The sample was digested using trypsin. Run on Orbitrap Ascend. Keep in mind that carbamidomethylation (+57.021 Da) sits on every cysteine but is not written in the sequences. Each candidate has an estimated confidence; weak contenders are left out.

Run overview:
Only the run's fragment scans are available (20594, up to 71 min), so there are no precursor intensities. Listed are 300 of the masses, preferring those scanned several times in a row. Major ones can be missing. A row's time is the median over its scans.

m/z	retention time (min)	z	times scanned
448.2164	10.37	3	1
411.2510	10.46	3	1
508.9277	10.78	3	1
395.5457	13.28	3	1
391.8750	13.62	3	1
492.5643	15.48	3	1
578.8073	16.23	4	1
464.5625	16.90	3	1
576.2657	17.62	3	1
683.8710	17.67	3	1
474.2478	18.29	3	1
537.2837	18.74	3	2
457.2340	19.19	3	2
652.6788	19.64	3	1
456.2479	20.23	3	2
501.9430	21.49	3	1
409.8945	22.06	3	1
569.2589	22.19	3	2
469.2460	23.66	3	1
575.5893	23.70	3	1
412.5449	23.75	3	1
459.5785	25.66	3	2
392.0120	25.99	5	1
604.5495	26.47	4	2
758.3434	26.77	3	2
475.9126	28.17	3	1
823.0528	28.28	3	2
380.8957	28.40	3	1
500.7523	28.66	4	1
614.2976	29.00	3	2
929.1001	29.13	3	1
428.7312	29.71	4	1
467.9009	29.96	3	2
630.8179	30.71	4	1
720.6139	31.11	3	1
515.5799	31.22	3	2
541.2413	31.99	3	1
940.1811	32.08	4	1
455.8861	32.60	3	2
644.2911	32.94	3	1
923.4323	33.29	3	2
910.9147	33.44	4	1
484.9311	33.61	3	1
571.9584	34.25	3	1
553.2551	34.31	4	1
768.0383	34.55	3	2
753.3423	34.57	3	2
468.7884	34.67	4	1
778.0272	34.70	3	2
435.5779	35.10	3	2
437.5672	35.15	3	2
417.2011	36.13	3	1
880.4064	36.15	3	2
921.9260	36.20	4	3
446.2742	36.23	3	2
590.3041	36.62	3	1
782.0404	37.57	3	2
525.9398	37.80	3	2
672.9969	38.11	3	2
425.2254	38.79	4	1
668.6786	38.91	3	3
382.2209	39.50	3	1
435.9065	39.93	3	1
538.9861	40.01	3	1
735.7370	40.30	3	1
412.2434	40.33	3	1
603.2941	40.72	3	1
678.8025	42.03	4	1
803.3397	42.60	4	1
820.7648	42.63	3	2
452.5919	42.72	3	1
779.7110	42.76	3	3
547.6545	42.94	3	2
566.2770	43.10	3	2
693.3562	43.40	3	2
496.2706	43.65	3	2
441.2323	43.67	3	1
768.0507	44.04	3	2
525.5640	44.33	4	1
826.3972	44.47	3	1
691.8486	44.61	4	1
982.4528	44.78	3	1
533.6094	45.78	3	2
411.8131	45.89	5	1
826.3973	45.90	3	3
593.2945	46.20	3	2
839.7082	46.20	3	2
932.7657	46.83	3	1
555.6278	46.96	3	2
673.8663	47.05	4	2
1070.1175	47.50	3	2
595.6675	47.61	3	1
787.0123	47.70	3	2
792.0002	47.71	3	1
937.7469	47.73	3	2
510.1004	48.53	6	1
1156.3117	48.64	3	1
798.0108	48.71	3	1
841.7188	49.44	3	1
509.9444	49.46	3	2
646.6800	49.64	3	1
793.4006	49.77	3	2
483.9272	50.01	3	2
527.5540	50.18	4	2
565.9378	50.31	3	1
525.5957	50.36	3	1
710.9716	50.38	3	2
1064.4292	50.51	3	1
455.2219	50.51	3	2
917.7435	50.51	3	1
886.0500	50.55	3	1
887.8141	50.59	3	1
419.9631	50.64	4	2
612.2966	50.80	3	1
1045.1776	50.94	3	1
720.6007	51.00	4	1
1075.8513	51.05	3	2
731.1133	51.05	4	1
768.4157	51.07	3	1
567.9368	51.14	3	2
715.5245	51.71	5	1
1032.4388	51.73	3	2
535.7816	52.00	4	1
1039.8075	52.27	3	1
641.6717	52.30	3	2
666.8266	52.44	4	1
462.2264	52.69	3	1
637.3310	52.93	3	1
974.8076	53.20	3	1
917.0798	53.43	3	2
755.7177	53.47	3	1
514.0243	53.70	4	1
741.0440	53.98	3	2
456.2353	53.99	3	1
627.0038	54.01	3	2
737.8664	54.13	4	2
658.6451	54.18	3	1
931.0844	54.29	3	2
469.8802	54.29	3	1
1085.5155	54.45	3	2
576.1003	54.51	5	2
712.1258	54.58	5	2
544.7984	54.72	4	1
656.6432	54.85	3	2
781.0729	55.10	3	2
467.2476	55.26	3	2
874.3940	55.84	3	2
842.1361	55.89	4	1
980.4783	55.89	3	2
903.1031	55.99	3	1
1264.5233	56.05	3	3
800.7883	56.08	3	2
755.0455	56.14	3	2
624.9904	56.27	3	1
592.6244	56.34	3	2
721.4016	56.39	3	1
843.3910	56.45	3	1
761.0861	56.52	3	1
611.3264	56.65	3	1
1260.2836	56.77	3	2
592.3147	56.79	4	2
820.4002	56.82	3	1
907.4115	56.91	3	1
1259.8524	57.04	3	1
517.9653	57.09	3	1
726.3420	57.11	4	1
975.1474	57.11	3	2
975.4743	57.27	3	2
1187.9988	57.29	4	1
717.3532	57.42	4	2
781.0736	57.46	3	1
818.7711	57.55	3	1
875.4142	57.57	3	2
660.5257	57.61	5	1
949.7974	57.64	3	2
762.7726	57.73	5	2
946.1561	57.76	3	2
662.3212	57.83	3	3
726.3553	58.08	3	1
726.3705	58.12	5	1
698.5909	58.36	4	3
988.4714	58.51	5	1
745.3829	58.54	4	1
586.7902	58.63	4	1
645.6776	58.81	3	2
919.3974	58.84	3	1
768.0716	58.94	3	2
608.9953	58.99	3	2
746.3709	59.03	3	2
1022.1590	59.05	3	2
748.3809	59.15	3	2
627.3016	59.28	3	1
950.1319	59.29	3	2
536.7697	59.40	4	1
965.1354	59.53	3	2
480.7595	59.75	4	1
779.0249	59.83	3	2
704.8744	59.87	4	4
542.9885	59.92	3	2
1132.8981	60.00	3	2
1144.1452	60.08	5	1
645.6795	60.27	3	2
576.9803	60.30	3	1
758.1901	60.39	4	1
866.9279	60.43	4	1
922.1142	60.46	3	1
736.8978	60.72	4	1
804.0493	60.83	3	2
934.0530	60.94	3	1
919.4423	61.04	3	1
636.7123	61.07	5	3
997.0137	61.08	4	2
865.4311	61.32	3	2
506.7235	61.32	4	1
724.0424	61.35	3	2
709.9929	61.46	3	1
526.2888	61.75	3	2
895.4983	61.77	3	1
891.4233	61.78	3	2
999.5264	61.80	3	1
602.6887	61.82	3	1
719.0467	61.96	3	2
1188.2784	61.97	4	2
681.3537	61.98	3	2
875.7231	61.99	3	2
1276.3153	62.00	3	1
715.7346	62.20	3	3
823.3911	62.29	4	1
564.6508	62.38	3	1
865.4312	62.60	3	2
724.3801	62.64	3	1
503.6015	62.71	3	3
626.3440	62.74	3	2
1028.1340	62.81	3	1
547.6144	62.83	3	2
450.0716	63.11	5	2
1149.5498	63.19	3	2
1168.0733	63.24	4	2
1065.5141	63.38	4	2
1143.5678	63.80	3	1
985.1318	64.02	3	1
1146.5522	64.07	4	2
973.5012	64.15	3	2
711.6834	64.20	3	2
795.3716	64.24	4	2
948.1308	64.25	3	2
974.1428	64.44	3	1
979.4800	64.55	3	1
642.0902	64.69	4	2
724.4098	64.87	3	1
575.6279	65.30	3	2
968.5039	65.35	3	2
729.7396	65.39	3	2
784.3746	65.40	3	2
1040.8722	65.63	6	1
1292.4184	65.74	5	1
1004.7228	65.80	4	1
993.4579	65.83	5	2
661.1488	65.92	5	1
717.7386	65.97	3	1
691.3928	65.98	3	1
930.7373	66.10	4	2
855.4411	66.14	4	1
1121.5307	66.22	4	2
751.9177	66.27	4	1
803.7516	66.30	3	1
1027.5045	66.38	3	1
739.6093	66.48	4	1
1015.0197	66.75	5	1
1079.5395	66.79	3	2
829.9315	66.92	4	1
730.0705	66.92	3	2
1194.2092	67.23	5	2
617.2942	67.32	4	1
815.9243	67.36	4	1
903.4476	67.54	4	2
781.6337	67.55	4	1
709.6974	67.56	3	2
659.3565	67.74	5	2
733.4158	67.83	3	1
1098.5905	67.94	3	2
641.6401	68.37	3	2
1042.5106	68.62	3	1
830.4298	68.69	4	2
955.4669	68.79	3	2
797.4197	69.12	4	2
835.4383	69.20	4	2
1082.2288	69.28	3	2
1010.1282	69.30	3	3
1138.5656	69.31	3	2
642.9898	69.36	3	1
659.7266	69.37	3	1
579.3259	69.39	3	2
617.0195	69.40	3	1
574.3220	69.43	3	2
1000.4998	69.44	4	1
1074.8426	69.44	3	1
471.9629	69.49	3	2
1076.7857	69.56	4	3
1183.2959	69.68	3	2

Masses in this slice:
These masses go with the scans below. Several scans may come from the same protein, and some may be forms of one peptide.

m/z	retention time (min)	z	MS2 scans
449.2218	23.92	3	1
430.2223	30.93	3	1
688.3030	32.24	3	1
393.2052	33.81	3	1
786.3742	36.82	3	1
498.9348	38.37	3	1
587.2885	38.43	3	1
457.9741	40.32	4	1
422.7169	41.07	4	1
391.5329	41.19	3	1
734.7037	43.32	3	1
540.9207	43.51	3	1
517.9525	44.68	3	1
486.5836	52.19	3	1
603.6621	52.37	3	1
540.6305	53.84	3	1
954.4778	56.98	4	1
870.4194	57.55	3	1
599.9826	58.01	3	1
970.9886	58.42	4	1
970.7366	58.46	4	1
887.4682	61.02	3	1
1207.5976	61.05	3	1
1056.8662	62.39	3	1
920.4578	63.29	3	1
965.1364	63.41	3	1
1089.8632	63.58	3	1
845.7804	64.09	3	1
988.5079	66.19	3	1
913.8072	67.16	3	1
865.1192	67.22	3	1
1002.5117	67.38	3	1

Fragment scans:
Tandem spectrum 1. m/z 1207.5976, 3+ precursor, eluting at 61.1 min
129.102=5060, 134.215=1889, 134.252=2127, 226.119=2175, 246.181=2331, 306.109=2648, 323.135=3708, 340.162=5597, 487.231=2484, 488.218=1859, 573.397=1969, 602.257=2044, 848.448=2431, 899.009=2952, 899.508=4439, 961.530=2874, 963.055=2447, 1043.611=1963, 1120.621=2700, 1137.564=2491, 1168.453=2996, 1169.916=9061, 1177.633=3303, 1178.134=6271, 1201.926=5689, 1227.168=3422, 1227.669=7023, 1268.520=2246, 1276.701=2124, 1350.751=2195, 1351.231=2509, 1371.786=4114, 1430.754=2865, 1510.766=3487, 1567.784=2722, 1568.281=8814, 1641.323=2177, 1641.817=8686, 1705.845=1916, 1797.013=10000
Peak labels:
ion	m/z
y2 +VK	246.18
y5 +TLI	573.40
y9	1043.61
y12 +NTL	1371.79
y16	1797.01
y16 2+	899.01
y17 2+ +K	963.06
y21 2+	1177.63
y22 2+ +V	1227.17
y23 2+ +V	1276.70
y27 2+	1567.78
y28 2+ +F	1641.32
b3 +NPQ	340.16
b4 +F	487.23
b5 +D	602.26
b9	1168.45
y1-H2O	129.10
b3-NH3	323.14
p-NH3 3+	1201.93
internal-PQ	226.12
internal-PQFD	488.22
y16 2+ 13C	899.51
y21 2+ 13C	1178.13
y22 2+ 13C	1227.67
y27 2+ 13C	1568.28
Top hit: NPQFDCCFVVDENAKPSQINTLNNELTLIVK
Reliability: 0.90
Alternatives: none

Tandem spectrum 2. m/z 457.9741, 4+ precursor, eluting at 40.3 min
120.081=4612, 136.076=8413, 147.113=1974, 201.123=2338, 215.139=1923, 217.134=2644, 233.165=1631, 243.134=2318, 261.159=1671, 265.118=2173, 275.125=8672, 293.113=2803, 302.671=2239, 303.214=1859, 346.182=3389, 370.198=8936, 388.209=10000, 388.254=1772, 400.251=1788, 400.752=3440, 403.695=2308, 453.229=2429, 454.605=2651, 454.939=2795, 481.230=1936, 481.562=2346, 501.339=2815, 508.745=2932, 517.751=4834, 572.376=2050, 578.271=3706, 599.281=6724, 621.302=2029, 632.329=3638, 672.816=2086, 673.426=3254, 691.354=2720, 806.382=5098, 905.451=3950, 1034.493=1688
Peak labels:
ion	m/z
y1 +K	147.11
y2 +R	303.21
y4 +CD	578.27
y5 +L	691.35
y5 2+	346.18
y6 +D	806.38
y6 2+	403.70
y7 +V	905.45
y7 2+	453.23
y8 +E	1034.49
y8 2+	517.75
y9 2+ +Y	599.28
y10 2+ +F	672.82
y11 3+ +P	481.23
b2 +HH	275.13
b3 +I	388.21
b4 2+ +P	243.13
b5 +F	632.33
y8-H2O 2+	508.75
b3-H2O	370.20
internal-YE-CO	265.12
internal-YE	293.11
Imm-F	120.08
Imm-Y	136.08
y11 3+ 13C	481.56
Top hit: HHIPFYEVDLCDRK
Reliability: 0.99
Alternatives: none

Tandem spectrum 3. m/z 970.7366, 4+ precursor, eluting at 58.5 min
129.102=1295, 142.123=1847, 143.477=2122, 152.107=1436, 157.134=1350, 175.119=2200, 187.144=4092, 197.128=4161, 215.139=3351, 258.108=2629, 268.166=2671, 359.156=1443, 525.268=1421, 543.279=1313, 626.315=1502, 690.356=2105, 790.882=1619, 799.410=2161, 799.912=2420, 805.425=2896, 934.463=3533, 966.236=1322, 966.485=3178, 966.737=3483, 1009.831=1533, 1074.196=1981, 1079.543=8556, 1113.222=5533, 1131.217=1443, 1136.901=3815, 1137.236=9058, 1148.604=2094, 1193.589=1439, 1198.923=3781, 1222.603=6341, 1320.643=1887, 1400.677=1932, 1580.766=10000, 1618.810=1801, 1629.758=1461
Peak labels:
ion	m/z
y1 +R	175.12
y7	805.43
y8 +E	934.46
y10 +TI	1148.60
y12 +GD	1320.64
y14 +PY	1580.77
y14 2+	790.88
y28 2+	1618.81
y28 3+	1079.54
y29 3+ +T	1113.22
y30 3+ +A	1136.90
y32 3+ +GE	1198.92
y33 3+ +A	1222.60
b2 +LT	215.14
b6	543.28
b2-H2O	197.13
b3-H2O	268.17
b6-H2O	525.27
b7-H2O	626.32
a2	187.14
p-H2O 4+	966.24
p-NH3 4+	966.49
internal-AGE	258.11
internal-TAGE	359.16
p-NH3 4+ 13C	966.74
y30 3+ 13C	1137.24
Top hit: LTAGEATPINLTNHSYFNLNKPYGDTIEGTEIMVR
Reliability: 0.90
Alternatives: none

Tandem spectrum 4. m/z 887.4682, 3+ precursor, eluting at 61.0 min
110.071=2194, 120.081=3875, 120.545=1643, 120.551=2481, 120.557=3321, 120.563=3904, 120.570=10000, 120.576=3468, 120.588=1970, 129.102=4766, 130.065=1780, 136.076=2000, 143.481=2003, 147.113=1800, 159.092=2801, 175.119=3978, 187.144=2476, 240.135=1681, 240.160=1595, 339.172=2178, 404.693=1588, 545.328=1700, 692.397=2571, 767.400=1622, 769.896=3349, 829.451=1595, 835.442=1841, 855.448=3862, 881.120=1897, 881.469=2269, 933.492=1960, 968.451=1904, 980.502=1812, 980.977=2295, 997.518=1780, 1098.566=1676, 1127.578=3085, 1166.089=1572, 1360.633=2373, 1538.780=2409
Peak labels:
ion	m/z
y1 +R	175.12
y8	980.50
y9 +F	1127.58
y14	1538.78
y14 2+	769.90
b6 2+	339.17
b7 2+ +M	404.69
p-H2O 3+	881.12
Imm-H	110.07
Imm-F	120.08
Imm-Y	136.08
Top hit: HTTTHVMIISPGSGLFDVDYSLLR with an M+1 precursor
Reliability: 0.70
Alternatives: none

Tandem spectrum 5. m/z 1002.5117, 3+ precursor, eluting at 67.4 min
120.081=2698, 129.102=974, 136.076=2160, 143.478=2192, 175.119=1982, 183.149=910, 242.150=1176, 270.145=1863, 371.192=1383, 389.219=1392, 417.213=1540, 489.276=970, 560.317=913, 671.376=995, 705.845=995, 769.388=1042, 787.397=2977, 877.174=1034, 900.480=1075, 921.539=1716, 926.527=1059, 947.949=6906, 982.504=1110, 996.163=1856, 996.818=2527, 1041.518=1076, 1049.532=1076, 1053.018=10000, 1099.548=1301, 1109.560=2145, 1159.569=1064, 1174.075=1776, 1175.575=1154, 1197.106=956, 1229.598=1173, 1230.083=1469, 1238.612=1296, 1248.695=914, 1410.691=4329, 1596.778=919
Peak labels: nothing assigned
Top hit: none found

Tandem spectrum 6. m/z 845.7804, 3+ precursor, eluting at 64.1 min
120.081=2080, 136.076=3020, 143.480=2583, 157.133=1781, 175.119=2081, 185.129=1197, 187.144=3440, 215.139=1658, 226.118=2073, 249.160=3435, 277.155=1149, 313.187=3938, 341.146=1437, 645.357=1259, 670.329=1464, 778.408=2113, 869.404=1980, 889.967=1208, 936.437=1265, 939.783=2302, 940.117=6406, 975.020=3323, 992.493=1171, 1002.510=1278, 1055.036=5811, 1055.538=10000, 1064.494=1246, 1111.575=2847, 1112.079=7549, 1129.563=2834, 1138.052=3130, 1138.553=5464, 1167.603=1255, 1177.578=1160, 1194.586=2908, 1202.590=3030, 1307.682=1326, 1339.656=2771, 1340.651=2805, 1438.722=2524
Peak labels:
ion	m/z
y1 +R	175.12
y5	645.36
y8 +ELD	1002.51
y10 +AE	1202.59
y11 +H	1339.66
y11 2+	670.33
y12 +V	1438.72
y15 2+ +NLI	889.97
y17 2+ +GL	975.02
y18 2+ +C	1055.04
y19 2+ +I	1111.58
b2 +LA	185.13
b3 +Q	313.19
a2	157.13
y18 2+ 13C	1055.54
y19 2+ 13C	1112.08
y11 13C	1340.65
Top hit: LAQICGLNLIVHAEELDELVER with an M+1 precursor
Reliability: 0.99
Alternatives: none

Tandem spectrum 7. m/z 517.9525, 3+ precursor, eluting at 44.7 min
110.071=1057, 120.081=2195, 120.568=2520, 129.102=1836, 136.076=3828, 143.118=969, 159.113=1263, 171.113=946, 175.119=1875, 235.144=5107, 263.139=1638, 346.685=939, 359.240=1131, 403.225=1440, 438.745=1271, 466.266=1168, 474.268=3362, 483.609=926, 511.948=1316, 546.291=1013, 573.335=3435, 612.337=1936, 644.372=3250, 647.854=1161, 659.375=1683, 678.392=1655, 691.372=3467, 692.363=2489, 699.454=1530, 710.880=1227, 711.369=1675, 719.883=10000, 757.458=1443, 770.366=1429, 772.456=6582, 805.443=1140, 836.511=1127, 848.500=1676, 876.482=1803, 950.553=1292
Peak labels:
ion	m/z
y1 +R	175.12
y6	699.45
y7 +H	836.51
y8 +N	950.55
y10 2+ +CL	612.34
y11 2+ +A	647.85
y12 2+ +S	691.37
y13 2+ +G	719.88
b2 +IG	171.11
y13-H2O 2+	710.88
y13-NH3 2+	711.37
a2	143.12
p-H2O 3+	511.95
Imm-H	110.07
Top hit: IGSACLNHGLQILR
Reliability: 0.99
Alternatives: none

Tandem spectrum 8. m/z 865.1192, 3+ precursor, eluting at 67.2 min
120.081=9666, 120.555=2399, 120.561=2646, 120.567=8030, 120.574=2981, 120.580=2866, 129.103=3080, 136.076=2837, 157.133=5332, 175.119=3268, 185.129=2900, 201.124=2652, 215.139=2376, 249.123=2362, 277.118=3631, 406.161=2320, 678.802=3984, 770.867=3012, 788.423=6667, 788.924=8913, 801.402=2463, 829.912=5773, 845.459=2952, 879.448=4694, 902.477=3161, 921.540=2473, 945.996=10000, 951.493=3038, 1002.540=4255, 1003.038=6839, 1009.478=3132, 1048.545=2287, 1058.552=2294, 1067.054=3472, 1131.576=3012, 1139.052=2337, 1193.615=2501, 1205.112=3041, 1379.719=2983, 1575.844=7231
Peak labels:
ion	m/z
y8	951.49
y10 +EL	1193.62
y12 +SV	1379.72
y14 +PV	1575.84
y14 2+	788.42
y16 2+ +DI	902.48
y17 2+ +S	946.00
y18 2+ +L	1002.54
y19 2+ +E	1067.05
y20 2+ +E	1131.58
y21 2+ +F	1205.11
b2 +AI	185.13
y1-H2O	129.10
y19-NH3 2+	1058.55
a2	157.13
internal-LS	201.12
internal-FE-CO	249.12
internal-FE	277.12
internal-FEE	406.16
Imm-F	120.08
y14 2+ 13C	788.92
y18 2+ 13C	1003.04
Top hit: AIFEELSDIPVSVELASDFLDRK
Reliability: 0.90
Alternatives: none

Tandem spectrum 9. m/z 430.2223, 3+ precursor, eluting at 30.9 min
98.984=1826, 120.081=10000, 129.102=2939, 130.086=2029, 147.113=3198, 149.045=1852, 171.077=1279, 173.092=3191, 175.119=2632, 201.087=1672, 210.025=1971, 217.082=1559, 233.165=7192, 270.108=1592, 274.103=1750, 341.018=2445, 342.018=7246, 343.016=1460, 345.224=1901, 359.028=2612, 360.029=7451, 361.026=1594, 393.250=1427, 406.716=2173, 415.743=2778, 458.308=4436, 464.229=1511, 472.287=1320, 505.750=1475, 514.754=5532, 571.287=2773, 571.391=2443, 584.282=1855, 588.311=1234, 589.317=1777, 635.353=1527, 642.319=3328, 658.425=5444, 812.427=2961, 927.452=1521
Peak labels:
ion	m/z
y1 +K	147.11
y5	571.29
y6 +A	642.32
y8 +GL	812.43
y8 2+	406.72
y9 +D	927.45
y9 2+	464.23
y10 2+ +T	514.75
y1-H2O	129.10
y1-NH3	130.09
y10-H2O 2+	505.75
a2	233.17
internal-TDG	274.10
Imm-F	120.08
Top hit: FITDGLAHESAK
Reliability: 0.99
Alternatives: none

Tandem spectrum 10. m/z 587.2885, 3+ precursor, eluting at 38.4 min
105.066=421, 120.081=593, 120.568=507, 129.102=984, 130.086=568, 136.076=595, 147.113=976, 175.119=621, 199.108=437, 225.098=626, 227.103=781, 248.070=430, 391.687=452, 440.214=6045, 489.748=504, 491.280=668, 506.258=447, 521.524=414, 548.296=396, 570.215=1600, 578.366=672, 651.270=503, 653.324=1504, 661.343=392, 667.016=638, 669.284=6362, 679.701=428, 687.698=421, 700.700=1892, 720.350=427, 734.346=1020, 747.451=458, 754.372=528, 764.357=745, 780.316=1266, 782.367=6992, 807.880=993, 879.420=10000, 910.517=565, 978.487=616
Peak labels:
ion	m/z
y1 +K	147.11
y5	506.26
y6 +F	653.32
y8 +PE	879.42
y8 2+	440.21
b2 +SH	225.10
b5 +SEE	570.22
b6 +V	669.28
b7 +I	782.37
b7 2+	391.69
b9 +VP	978.49
b9 2+	489.75
y1-H2O	129.10
y1-NH3	130.09
b6-H2O	651.27
b7-H2O	764.36
a7	754.37
internal-PE-CO	199.11
internal-PE	227.10
Imm-F	120.08
Top hit: SHSEEVIVPEFNSSAK
Reliability: 0.99
Alternatives: none

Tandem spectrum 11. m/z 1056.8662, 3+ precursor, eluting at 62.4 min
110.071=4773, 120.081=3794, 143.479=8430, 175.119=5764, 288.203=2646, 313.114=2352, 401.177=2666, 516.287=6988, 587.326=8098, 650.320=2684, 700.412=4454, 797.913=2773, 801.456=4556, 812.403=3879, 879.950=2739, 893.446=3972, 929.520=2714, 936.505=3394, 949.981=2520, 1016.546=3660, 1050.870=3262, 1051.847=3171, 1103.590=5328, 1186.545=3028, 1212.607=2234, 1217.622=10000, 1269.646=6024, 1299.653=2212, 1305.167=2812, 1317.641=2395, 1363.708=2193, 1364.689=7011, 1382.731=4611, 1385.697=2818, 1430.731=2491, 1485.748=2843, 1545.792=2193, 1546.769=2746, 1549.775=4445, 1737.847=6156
Peak labels:
ion	m/z
y1 +R	175.12
y2 +L	288.20
y4 +NN	516.29
y5 +A	587.33
y6 +L	700.41
y7 +T	801.46
y8 +Q	929.52
y9 +S	1016.55
y11 +NS	1217.62
y12 +F	1364.69
y14 +GQ	1549.78
y16 +ST	1737.85
b4	401.18
b13	1317.64
b14 +I	1430.73
b3-NH3	313.11
b12-H2O	1186.55
Imm-F	120.08
Top hit: QSNAPSLSNFASLISTGQFNSSQTLANNLR with an M+1 precursor
Reliability: 0.99
Alternatives: none

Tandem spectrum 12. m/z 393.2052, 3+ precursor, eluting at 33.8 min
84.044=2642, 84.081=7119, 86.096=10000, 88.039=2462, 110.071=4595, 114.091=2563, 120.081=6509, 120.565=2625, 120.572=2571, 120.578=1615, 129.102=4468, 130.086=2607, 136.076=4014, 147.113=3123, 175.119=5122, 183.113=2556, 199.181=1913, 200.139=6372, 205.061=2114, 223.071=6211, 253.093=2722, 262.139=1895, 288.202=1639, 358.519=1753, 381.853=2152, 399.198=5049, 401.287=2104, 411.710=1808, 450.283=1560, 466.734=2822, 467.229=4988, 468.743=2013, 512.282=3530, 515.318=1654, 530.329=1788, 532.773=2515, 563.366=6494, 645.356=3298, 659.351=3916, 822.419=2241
Peak labels:
ion	m/z
y1 +K	147.11
y2 +D	262.14
y3 +H	399.20
y4 +I	512.28
y5 +F	659.35
y6 +Y	822.42
y6 2+	411.71
y1-H2O	129.10
y1-NH3	130.09
y7-H2O 2+	466.73
y7-NH3 2+	467.23
a2	200.14
internal-HD	253.09
Imm-Q-NH3	84.04
Imm-K-NH3	84.08
Imm-L/I	86.10
Imm-D	88.04
Imm-H	110.07
Imm-F	120.08
Imm-Y	136.08
Top hit: NLQYFIHDK
Reliability: 0.98
Alternatives: none

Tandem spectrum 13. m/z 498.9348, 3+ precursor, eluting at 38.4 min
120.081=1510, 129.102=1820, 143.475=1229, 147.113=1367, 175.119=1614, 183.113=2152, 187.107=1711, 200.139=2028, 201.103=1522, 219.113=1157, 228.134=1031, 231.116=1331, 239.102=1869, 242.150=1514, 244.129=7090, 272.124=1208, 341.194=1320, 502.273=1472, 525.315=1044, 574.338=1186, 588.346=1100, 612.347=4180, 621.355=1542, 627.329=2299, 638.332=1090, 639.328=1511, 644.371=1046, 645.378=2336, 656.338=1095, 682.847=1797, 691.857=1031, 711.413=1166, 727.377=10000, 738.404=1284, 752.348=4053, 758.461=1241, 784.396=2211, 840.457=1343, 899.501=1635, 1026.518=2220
Peak labels:
ion	m/z
y1 +K	147.11
y3 +GH	341.19
y5 +AI	525.32
y6 +S	612.35
y7 +V	711.41
y8 +E	840.46
y10 +GE	1026.52
y12 2+ +NL	627.33
b2 +IQ	242.15
y1-H2O	129.10
y13-NH3 2+	682.85
Top hit: IQNLGEEVSAIGHK
Reliability: 0.99
Alternatives: none

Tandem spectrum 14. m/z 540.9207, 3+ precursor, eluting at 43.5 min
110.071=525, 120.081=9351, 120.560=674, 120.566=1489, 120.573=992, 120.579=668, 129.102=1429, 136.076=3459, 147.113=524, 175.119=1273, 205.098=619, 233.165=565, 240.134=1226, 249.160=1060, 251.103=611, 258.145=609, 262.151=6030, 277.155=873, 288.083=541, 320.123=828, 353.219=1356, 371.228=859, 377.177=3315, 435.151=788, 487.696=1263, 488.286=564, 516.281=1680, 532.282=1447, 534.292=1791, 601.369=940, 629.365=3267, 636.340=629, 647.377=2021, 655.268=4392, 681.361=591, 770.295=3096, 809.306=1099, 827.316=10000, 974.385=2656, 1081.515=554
Peak labels:
ion	m/z
y1 +R	175.12
y2 +S	262.15
y3 +D	377.18
y5 +DY	655.27
y6 +D	770.30
y7 +G	827.32
y8 +F	974.39
y8 2+	487.70
b2 +EK	258.15
b3 +L	371.23
b4 +Y	534.29
b5 +I	647.38
b9	1081.52
y7-H2O	809.31
b2-H2O	240.13
b2-H2O 2+	120.57
b3-H2O	353.22
b4-H2O	516.28
b5-H2O	629.37
internal-FG	205.10
internal-LY-CO	249.16
internal-LY	277.16
internal-GDD	288.08
internal-FGD	320.12
internal-FGDD	435.15
Imm-F	120.08
Imm-Y	136.08
Top hit: EKLYIFGDDYDSR
Reliability: 0.99
Alternatives: none

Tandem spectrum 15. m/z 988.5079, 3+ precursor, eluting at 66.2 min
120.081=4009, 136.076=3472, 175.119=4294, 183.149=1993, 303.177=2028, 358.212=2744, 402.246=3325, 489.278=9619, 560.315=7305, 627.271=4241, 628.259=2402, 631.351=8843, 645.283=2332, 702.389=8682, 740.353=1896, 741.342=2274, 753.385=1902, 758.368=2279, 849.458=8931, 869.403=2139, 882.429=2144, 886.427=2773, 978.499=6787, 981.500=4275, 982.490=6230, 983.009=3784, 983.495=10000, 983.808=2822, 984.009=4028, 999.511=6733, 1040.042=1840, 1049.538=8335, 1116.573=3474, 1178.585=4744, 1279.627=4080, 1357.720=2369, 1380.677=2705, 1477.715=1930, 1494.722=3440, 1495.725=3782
Peak labels:
ion	m/z
y1 +R	175.12
y2 +Q	303.18
y3 +V	402.25
y4 +S	489.28
y5 +A	560.32
y6 +A	631.35
y7 +A	702.39
y8 +F	849.46
y9 +E	978.50
y10 +A	1049.54
y11 +E	1178.59
y12 +T	1279.63
y13 +T	1380.68
y14 +N	1494.72
y18 2+	983.01
b6	645.28
b7 +I	758.37
b8 +Q	886.43
b9 +L	999.51
b6-H2O	627.27
b6-NH3	628.26
b7-H2O	740.35
b7-NH3	741.34
b8-NH3	869.40
b9-H2O	981.50
internal-PLF	358.21
Imm-F	120.08
y14 13C	1495.73
Top hit: ENSSNLIQLPLFINTTEAEFAAASVQR
Reliability: 0.99
Alternatives: none

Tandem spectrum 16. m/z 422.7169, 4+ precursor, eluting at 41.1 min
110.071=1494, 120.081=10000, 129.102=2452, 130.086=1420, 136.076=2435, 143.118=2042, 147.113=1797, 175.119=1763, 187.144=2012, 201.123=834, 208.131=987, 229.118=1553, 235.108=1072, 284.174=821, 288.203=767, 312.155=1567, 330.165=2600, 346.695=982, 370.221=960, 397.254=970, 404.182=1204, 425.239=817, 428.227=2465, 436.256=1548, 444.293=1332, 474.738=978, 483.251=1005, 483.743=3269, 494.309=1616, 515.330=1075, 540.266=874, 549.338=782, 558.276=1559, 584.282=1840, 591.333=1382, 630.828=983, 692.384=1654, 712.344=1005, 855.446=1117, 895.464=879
Peak labels:
ion	m/z
y1 +K	147.11
y2 +H	284.17
y3 +L	397.25
y5 +GH	591.33
y6 +T	692.38
y6 2+	346.70
y7 +Y	855.45
y7 2+	428.23
b2 +LD	229.12
b3 +T	330.17
b5 +ID	558.28
y1-H2O	129.10
y1-NH3	130.09
y8-H2O 2+	483.25
y8-NH3 2+	483.74
b3-H2O	312.16
b4-H2O	425.24
b5-H2O	540.27
a2	201.12
Imm-H	110.07
Imm-F	120.08
Imm-Y	136.08
Top hit: LDTIDFQYTGHLHK
Reliability: 0.99
Alternatives: none

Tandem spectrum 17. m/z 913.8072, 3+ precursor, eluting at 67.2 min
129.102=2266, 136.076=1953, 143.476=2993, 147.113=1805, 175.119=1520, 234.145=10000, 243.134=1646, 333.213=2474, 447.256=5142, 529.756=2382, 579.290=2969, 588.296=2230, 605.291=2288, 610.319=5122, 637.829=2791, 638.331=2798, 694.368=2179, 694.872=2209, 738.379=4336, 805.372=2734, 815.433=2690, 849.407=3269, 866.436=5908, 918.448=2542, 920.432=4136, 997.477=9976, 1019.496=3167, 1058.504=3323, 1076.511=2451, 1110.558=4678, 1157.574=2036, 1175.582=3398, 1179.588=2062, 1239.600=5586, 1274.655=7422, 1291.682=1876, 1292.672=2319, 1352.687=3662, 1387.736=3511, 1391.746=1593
Peak labels:
ion	m/z
y1 +K	147.11
y2 +S	234.15
y3 +V	333.21
y4 +N	447.26
y5 +Y	610.32
y6 +Q	738.38
y7 +Q	866.44
y8 +M	997.48
y9 +L	1110.56
y10 +E	1239.60
y11 +L	1352.69
b7	918.45
b9 +GT	1076.51
b10 +V	1175.58
b10 2+	588.30
b11 +V	1274.66
b11 2+	637.83
b12 +L	1387.74
b12 2+	694.37
b14 2+ +LE	815.43
y1-H2O	129.10
y7-NH3	849.41
b9-H2O	1058.50
b9-H2O 2+	529.76
b10-H2O	1157.57
b10-H2O 2+	579.29
internal-LE	243.13
Imm-Y	136.08
b11 2+ 13C	638.33
b12 2+ 13C	694.87
Top hit: YYHNNILGTVVLLELMQQYNVSK
Reliability: 0.99
Alternatives: none

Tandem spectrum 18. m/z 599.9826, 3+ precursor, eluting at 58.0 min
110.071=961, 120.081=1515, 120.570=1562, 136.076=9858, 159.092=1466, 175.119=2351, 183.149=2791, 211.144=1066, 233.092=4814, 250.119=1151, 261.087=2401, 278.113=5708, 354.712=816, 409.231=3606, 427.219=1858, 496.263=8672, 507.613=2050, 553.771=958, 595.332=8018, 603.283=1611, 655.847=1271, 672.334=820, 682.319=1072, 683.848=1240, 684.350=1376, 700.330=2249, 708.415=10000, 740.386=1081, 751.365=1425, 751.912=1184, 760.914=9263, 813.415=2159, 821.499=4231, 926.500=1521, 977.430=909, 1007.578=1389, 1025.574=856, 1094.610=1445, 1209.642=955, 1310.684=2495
Peak labels:
ion	m/z
y1 +R	175.12
y3 +PH	409.23
y4 +S	496.26
y5 +V	595.33
y6 +L	708.42
y6 2+	354.71
y7 +I	821.50
y8 +W	1007.58
y9 +S	1094.61
y10 +D	1209.64
y11 +T	1310.68
y11 2+	655.85
y13 2+ +PL	760.91
y13 3+	507.61
b2 +YN	278.11
b8	977.43
y13-H2O 2+	751.91
b2-NH3	261.09
a2	250.12
internal-PL-CO	183.15
internal-PL	211.14
internal-PLTD	427.22
internal-PLTDSW	700.33
Imm-H	110.07
Imm-Y	136.08
Imm-W	159.09
Top hit: YNPLTDSWILVSPHR
Reliability: 0.99
Alternatives: none

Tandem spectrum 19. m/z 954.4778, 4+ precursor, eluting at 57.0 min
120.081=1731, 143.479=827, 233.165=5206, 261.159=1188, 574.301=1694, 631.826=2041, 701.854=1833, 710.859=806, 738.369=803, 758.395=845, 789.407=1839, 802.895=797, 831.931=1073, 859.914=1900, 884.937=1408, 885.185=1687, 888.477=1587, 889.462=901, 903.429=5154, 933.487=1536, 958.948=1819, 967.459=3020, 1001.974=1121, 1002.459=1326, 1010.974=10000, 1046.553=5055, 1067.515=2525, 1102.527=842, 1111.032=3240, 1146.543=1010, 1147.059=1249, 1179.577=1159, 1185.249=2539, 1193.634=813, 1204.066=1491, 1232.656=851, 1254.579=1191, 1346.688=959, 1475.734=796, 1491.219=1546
Peak labels: nothing assigned
Top hit: not identified

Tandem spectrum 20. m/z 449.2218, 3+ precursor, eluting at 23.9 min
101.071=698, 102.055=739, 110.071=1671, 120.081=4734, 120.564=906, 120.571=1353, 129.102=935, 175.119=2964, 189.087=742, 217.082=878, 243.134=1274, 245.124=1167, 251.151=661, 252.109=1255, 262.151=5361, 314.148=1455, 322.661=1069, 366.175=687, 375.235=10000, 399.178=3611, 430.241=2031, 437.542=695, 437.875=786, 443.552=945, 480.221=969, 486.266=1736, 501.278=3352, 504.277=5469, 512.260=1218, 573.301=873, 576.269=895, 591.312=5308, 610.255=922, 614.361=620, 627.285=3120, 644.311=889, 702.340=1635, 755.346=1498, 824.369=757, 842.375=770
Peak labels:
ion	m/z
y1 +R	175.12
y2 +S	262.15
y3 +I	375.24
y4 +E	504.28
y5 +S	591.31
b3 +FNH	399.18
b4 +I	512.26
b5 +D	627.29
b5 2+	314.15
b6 +Q	755.35
b7 +S	842.38
y2-NH3	245.12
y4-H2O	486.27
y5-H2O	573.30
y6-NH3	702.34
b5-NH3	610.26
b7-H2O	824.37
internal-SE-CO	189.09
internal-SE	217.08
internal-EI	243.13
internal-HI	251.15
internal-NH	252.11
internal-HID	366.18
internal-NHID	480.22
Imm-Q	101.07
Imm-E	102.06
Imm-H	110.07
Imm-F	120.08
Top hit: FNHIDQSEISR
Reliability: 0.99
Alternatives: none

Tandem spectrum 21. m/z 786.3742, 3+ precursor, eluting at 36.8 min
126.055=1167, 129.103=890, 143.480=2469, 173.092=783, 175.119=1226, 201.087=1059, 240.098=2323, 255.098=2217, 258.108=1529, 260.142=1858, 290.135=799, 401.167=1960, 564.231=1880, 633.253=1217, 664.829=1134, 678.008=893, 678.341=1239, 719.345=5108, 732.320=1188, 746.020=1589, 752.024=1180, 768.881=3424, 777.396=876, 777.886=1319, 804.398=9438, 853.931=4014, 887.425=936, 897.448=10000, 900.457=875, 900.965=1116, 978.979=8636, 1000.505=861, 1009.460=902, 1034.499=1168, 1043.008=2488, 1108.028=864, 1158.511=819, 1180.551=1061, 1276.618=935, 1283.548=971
Peak labels:
ion	m/z
y1 +R	175.12
y13 2+	719.35
y14 2+ +V	768.88
y15 2+ +A	804.40
y16 2+ +V	853.93
y17 2+ +S	897.45
y18 2+ +Y	978.98
y19 2+ +Q	1043.01
b3 +[Acetyl]-TEQ	401.17
b4 +Y	564.23
y19-NH3 2+	1034.50
b2-H2O	255.10
b5-H2O	633.25
b6-H2O	732.32
internal-TA	173.09
internal-EA	201.09
internal-EQ-H2O	240.10
internal-EQ	258.11
Top hit: [Acetyl]-TEQYSVAVGEAANEHETAPRR
Reliability: 0.90
Alternatives: none

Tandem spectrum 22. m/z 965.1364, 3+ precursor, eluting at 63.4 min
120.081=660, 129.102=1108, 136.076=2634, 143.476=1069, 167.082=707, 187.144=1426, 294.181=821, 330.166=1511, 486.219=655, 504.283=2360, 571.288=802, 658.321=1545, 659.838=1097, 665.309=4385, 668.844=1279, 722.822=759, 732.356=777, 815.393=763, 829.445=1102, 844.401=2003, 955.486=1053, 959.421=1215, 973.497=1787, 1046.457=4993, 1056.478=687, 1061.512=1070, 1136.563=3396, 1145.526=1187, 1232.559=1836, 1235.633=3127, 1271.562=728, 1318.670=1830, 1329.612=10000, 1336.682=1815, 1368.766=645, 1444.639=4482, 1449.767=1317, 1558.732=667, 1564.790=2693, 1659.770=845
Peak labels:
ion	m/z
y2 +FK	294.18
y4 +NY	571.29
y5 +S	658.32
y6 +W	844.40
y7 +D	959.42
y8 +S	1046.46
y9 +V	1145.53
y10 +S	1232.56
y11 +P	1329.61
y11 2+	665.31
y12 +D	1444.64
y12 2+	722.82
b4	504.28
b7 +PLD	829.45
b9 +GS	973.50
b10 +Y	1136.56
b11 +V	1235.63
b12 +T	1336.68
b12 2+	668.84
b13 +I	1449.77
b14 +D	1564.79
y1-H2O	129.10
b9-H2O	955.49
b12-H2O	1318.67
b12-H2O 2+	659.84
internal-TID	330.17
internal-PSVSD	486.22
Imm-F	120.08
Imm-Y	136.08
Top hit: KFDLPLDGSYVTIDPSVSDWSNYFK
Reliability: 0.99
Alternatives: none

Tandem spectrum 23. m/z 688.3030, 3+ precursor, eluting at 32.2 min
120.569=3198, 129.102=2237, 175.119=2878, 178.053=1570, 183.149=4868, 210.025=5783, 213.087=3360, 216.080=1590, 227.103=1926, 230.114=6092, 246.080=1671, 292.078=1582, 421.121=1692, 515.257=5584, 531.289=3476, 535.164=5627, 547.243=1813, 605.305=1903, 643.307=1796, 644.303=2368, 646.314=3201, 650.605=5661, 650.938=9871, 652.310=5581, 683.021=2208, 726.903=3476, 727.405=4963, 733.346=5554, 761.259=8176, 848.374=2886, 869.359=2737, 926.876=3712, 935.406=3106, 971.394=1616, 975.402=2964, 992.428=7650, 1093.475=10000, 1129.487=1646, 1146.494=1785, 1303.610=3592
Peak labels:
ion	m/z
y1 +R	175.12
y4 +PEN	515.26
y5 +E	644.30
y13 2+	869.36
y14 2+ +D	926.88
y15 2+ +P	975.40
y15 3+	650.61
a2	183.15
y15 3+ 13C	650.94
Top hit: LPDYDYCSYNKEPENR
Reliability: 0.90
Alternatives: none
Probably co-isolated: CMENPEPITGSDSDENLR, charge 3, m/z 688.63; its peaks: b2 292.08, b3 421.12, y4 531.29, b4 535.16, y5 646.31, y6 733.35, b6 761.26, y7 848.37, y8 935.41, b8 971.39, y9 992.43, y10 1093.48, y12 1303.61

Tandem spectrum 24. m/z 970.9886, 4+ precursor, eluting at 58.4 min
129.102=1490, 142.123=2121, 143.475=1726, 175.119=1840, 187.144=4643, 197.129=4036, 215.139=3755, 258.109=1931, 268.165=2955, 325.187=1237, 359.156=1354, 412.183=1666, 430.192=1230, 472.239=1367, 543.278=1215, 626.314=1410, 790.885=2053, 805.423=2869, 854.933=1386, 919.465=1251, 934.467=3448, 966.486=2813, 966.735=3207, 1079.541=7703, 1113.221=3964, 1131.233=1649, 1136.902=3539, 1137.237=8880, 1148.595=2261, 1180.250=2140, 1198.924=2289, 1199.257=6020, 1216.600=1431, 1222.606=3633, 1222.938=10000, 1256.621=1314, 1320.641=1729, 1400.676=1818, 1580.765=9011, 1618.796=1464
Peak labels:
ion	m/z
y1 +R	175.12
y7	805.42
y8 +E	934.47
y10 +TI	1148.60
y12 +GD	1320.64
y14 +PY	1580.77
y14 2+	790.89
y15 2+ +K	854.93
y28 2+	1618.80
y28 3+	1079.54
y29 3+ +T	1113.22
y30 3+ +A	1136.90
y32 3+ +GE	1198.92
y33 3+ +A	1222.61
b2 +LT	215.14
b5 +AGE	472.24
b6 +A	543.28
b2-H2O	197.13
b3-H2O	268.17
b4-H2O	325.19
b7-H2O	626.31
a2	187.14
p-NH3 4+	966.49
internal-AGE	258.11
internal-TAGE	359.16
p-NH3 4+ 13C	966.74
y30 3+ 13C	1137.24
y32 3+ 13C	1199.26
y33 3+ 13C	1222.94
Top hit: LTAGEATPINLTNHSYFNLNKPYGDTIEGTEIMVR with an M+1 precursor
Reliability: 0.80
Alternatives: none

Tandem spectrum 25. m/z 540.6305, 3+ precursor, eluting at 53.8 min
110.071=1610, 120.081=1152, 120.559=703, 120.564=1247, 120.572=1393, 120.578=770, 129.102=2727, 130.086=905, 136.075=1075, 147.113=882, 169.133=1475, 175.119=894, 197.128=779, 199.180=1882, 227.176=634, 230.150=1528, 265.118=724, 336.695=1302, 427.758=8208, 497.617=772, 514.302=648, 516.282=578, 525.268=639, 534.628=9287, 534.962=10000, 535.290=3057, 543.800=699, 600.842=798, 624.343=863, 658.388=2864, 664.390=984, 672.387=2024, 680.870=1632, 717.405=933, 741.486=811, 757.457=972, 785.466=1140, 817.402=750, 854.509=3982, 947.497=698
Peak labels:
ion	m/z
y1 +K	147.11
y6	672.39
y6 2+	336.70
y7 +I	785.47
y10 2+ +DSV	543.80
y12 2+ +KI	664.39
y13 3+ +Y	497.62
y1-H2O	129.10
y1-NH3	130.09
y10-NH3 2+	535.29
b4-H2O	516.28
b7-H2O	817.40
a2	265.12
p-H2O 3+	534.63
Imm-H	110.07
Imm-F	120.08
Imm-Y	136.08
p-H2O 3+ 13C	534.96
Top hit: EYKIDSVIHFAGLK
Reliability: 0.90
Alternatives: none

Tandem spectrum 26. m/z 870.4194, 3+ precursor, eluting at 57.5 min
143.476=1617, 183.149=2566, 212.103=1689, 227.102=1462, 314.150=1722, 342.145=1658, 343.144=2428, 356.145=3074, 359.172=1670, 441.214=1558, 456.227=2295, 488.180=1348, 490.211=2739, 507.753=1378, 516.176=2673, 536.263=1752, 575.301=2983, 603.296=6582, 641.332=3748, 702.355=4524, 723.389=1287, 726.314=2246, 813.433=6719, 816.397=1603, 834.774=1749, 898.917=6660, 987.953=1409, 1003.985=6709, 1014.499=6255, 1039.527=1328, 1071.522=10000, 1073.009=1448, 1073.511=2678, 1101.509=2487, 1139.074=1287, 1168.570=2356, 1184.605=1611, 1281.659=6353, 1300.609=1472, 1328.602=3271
Peak labels:
ion	m/z
y6	702.36
y7 +N	816.40
y9 +PT	1014.50
y9 2+	507.75
y10 +G	1071.52
y10 2+	536.26
y11 +L	1184.61
y12 +P	1281.66
y12 2+	641.33
y16 2+	898.92
y18 2+ +PI	1003.99
b3 +FPN	359.17
b4 +M	490.21
b5 +I	603.30
b7 +PI	813.43
b9 +PE	1039.53
b10 +E	1168.57
b11 +C	1328.60
b3-NH3	342.15
a5	575.30
a11	1300.61
internal-PN	212.10
internal-PE	227.10
internal-PNM	343.14
internal-PEE	356.15
internal-PNMI	456.23
internal-PEEC	516.18
internal-PIPEEC	726.31
Top hit: FPNMIPIPEECPLGPTNPYGHTK
Reliability: 0.95
Alternatives: none

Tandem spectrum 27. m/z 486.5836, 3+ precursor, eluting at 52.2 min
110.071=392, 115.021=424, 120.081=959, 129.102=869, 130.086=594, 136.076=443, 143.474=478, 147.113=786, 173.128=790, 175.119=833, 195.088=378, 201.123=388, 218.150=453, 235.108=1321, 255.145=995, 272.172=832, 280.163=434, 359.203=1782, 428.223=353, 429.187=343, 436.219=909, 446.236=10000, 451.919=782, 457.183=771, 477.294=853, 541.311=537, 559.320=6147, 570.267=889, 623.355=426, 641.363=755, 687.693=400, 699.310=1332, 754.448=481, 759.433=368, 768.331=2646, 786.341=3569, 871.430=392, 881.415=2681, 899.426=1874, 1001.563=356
Peak labels:
ion	m/z
y1 +R	175.12
y2 +P	272.17
y3 +S	359.20
y4 +S	446.24
y5 +L	559.32
y5 2+	280.16
y7 +SI	759.43
y9 +LE	1001.56
b4	457.18
b5 +L	570.27
b6 +E	699.31
b7 +S	786.34
b8 +I	899.43
y2-NH3	255.15
y4-H2O	428.22
y5-H2O	541.31
b7-H2O	768.33
b8-H2O	881.42
a2	235.11
a4	429.19
a8	871.43
internal-SI-CO	173.13
internal-GH	195.09
internal-SI	201.12
Imm-H	110.07
Imm-F	120.08
Top hit: DFGHLESILSSPR
Reliability: 0.99
Alternatives: none

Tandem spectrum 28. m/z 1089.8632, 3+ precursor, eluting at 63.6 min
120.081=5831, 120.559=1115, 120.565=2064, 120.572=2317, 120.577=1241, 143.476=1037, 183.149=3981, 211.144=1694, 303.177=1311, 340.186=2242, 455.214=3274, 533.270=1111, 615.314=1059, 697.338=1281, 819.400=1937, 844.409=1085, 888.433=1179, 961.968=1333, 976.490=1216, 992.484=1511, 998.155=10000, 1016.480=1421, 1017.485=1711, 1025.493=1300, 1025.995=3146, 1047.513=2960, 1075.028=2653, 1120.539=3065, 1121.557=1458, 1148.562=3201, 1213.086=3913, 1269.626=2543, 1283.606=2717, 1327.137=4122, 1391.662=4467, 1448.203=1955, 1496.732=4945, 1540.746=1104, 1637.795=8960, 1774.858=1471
Peak labels:
ion	m/z
y3 +GAR	303.18
y5 +TE	533.27
y9	976.49
y11 +GS	1120.54
y12 +Y	1283.61
y15 +SGI	1540.75
y16 +P	1637.80
y16 2+	819.40
y17 +H	1774.86
y19 2+ +QF	1025.49
y20 2+ +V	1075.03
y21 2+ +F	1148.56
y22 2+ +E	1213.09
y23 2+ +L	1269.63
y24 2+ +D	1327.14
y25 2+ +E	1391.66
y26 2+ +L	1448.20
y27 2+ +P	1496.73
y27 3+	998.16
b6	615.31
y19-H2O 2+	1016.48
internal-PL-CO	183.15
internal-PL	211.14
internal-PLE	340.19
internal-PLED	455.21
internal-PLEDLE	697.34
Imm-F	120.08
y19 2+ 13C	1026.00
Top hit: AGFPLEDLEFVQFHPSGIYGSGCLITEGAR
Reliability: 0.99
Alternatives: none

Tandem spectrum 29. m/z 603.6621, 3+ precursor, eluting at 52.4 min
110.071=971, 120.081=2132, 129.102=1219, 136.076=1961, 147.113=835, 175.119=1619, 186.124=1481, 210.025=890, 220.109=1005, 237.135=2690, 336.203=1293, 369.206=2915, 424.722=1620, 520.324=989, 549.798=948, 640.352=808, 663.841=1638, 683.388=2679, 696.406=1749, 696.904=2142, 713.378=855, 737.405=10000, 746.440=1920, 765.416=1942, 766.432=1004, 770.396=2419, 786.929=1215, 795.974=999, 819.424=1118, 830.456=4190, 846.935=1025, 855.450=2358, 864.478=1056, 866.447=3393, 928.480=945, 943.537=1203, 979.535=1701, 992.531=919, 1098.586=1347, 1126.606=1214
Peak labels:
ion	m/z
y1 +R	175.12
y6	640.35
y7 +P	737.41
y7 2+	369.21
y8 +E	866.45
y9 +I	979.54
y10 +F	1126.61
y14 2+	786.93
b2 +VH	237.14
b3 +V	336.20
b5 +AL	520.32
b6 +Y	683.39
b7 +F	830.46
b8 +I	943.54
y8-H2O 2+	424.72
Imm-H	110.07
Imm-F	120.08
Imm-Y	136.08
Top hit: VHVALYFIEPTGHGLR
Reliability: 0.99
Alternatives: none

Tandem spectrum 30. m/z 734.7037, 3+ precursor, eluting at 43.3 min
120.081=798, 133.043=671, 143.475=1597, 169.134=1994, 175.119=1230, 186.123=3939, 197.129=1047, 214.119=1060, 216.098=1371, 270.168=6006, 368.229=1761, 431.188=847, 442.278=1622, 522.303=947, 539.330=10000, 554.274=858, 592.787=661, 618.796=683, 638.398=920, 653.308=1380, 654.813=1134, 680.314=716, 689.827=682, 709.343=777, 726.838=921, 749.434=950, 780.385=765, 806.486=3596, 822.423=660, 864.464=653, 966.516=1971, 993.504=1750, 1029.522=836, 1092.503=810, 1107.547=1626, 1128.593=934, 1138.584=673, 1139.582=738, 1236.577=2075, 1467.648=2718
Peak labels:
ion	m/z
y1 +R	175.12
y4 +PAV	442.28
y5 +P	539.33
y5 2+	270.17
y6 +V	638.40
y7 2+ +P	368.23
y8 +A	806.49
y9 +C	966.52
b2 +NV	214.12
b7	749.43
b8 +D	864.46
b9 +E	993.50
b10 +N	1107.55
b10 2+	554.27
b11 +E	1236.58
b11 2+	618.80
b13 +CA	1467.65
y5-NH3	522.30
a2	186.12
internal-PV-CO	169.13
internal-PV	197.13
Imm-C(cam)	133.04
Top hit: NVIAHTLDENECAPVPPAVR
Reliability: 0.99
Alternatives: none

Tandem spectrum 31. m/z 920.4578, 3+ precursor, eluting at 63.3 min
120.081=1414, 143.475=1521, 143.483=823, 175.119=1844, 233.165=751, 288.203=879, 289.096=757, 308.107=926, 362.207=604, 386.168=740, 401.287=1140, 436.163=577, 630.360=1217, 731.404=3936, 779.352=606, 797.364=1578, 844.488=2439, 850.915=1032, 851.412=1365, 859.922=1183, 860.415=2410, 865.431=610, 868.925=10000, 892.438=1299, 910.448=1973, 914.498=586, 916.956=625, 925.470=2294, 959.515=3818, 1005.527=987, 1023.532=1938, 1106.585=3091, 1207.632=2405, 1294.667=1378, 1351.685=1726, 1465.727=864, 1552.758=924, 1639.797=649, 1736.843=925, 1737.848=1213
Peak labels:
ion	m/z
y1 +R	175.12
y2 +I	288.20
y3 +I	401.29
y5 +ND	630.36
y6 +T	731.40
y7 +I	844.49
y8 +D	959.52
y9 +F	1106.59
y12 +GST	1351.69
y15 +SSN	1639.80
y16 +P	1736.84
y16 2+	868.93
y17 2+ +L	925.47
b2 +FC	308.11
b3 +Q	436.16
b6 +TFI	797.36
b7 +L	910.45
b8 +L	1023.53
b13	1465.73
b14 +S	1552.76
y16-H2O 2+	859.92
y16-NH3 2+	860.42
y17-NH3 2+	916.96
b6-H2O	779.35
b7-H2O	892.44
b8-H2O	1005.53
internal-CQ	289.10
internal-TFI	362.21
internal-PSSN	386.17
Imm-F	120.08
y16 13C	1737.85
Top hit: FCQTFILLPSSNGSTFDITNDIIR
Reliability: 0.99
Alternatives: none

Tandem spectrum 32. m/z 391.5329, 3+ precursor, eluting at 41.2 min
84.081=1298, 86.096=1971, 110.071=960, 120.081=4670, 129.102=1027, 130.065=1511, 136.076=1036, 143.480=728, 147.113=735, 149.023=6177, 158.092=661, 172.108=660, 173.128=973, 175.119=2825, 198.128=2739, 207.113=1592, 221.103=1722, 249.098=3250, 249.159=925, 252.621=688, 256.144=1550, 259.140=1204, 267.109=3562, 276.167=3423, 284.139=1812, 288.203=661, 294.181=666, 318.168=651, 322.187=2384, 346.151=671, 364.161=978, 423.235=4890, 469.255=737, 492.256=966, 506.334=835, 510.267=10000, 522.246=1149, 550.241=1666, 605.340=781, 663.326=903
Peak labels:
ion	m/z
y1 +R	175.12
y2 +T	276.17
y3 +F	423.24
y4 +S	510.27
b2 +EH	267.11
b3 +P	364.16
b4 +W	550.24
b5 +L	663.33
y1-NH3	158.09
y2-NH3	259.14
y4-H2O	492.26
y5-H2O	605.34
b2-H2O	249.10
b3-H2O	346.15
a4	522.25
internal-PW-CO	256.14
internal-PW	284.14
Imm-L/I	86.10
Imm-H	110.07
Imm-F	120.08
Top hit: EHPWLSFTR
Reliability: 0.99
Alternatives: none

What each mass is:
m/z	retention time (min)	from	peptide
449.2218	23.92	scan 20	FNHIDQSEISR
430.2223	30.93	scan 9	FITDGLAHESAK
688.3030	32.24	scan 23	LPDYDYCSYNKEPENR
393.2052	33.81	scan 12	NLQYFIHDK
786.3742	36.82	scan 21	[Acetyl]-TEQYSVAVGEAANEHETAPRR
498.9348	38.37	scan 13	IQNLGEEVSAIGHK
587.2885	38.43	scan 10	SHSEEVIVPEFNSSAK
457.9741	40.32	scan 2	HHIPFYEVDLCDRK
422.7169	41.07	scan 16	LDTIDFQYTGHLHK
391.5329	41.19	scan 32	EHPWLSFTR
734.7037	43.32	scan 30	NVIAHTLDENECAPVPPAVR
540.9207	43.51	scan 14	EKLYIFGDDYDSR
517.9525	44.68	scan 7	IGSACLNHGLQILR
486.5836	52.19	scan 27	DFGHLESILSSPR
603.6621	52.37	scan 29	VHVALYFIEPTGHGLR
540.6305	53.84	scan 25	EYKIDSVIHFAGLK
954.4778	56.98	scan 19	no label
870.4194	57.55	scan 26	FPNMIPIPEECPLGPTNPYGHTK
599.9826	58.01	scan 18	YNPLTDSWILVSPHR
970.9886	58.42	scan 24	LTAGEATPINLTNHSYFNLNKPYGDTIEGTEIMVR with an M+1 precursor (uncertain)
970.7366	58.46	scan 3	LTAGEATPINLTNHSYFNLNKPYGDTIEGTEIMVR
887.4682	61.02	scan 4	HTTTHVMIISPGSGLFDVDYSLLR with an M+1 precursor (uncertain)
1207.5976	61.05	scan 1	NPQFDCCFVVDENAKPSQINTLNNELTLIVK
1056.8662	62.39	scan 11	QSNAPSLSNFASLISTGQFNSSQTLANNLR with an M+1 precursor
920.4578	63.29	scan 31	FCQTFILLPSSNGSTFDITNDIIR
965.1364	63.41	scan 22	KFDLPLDGSYVTIDPSVSDWSNYFK
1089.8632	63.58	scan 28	AGFPLEDLEFVQFHPSGIYGSGCLITEGAR
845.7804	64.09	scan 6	LAQICGLNLIVHAEELDELVER with an M+1 precursor
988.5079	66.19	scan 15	ENSSNLIQLPLFINTTEAEFAAASVQR
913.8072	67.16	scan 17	YYHNNILGTVVLLELMQQYNVSK
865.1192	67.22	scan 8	AIFEELSDIPVSVELASDFLDRK
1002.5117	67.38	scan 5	no label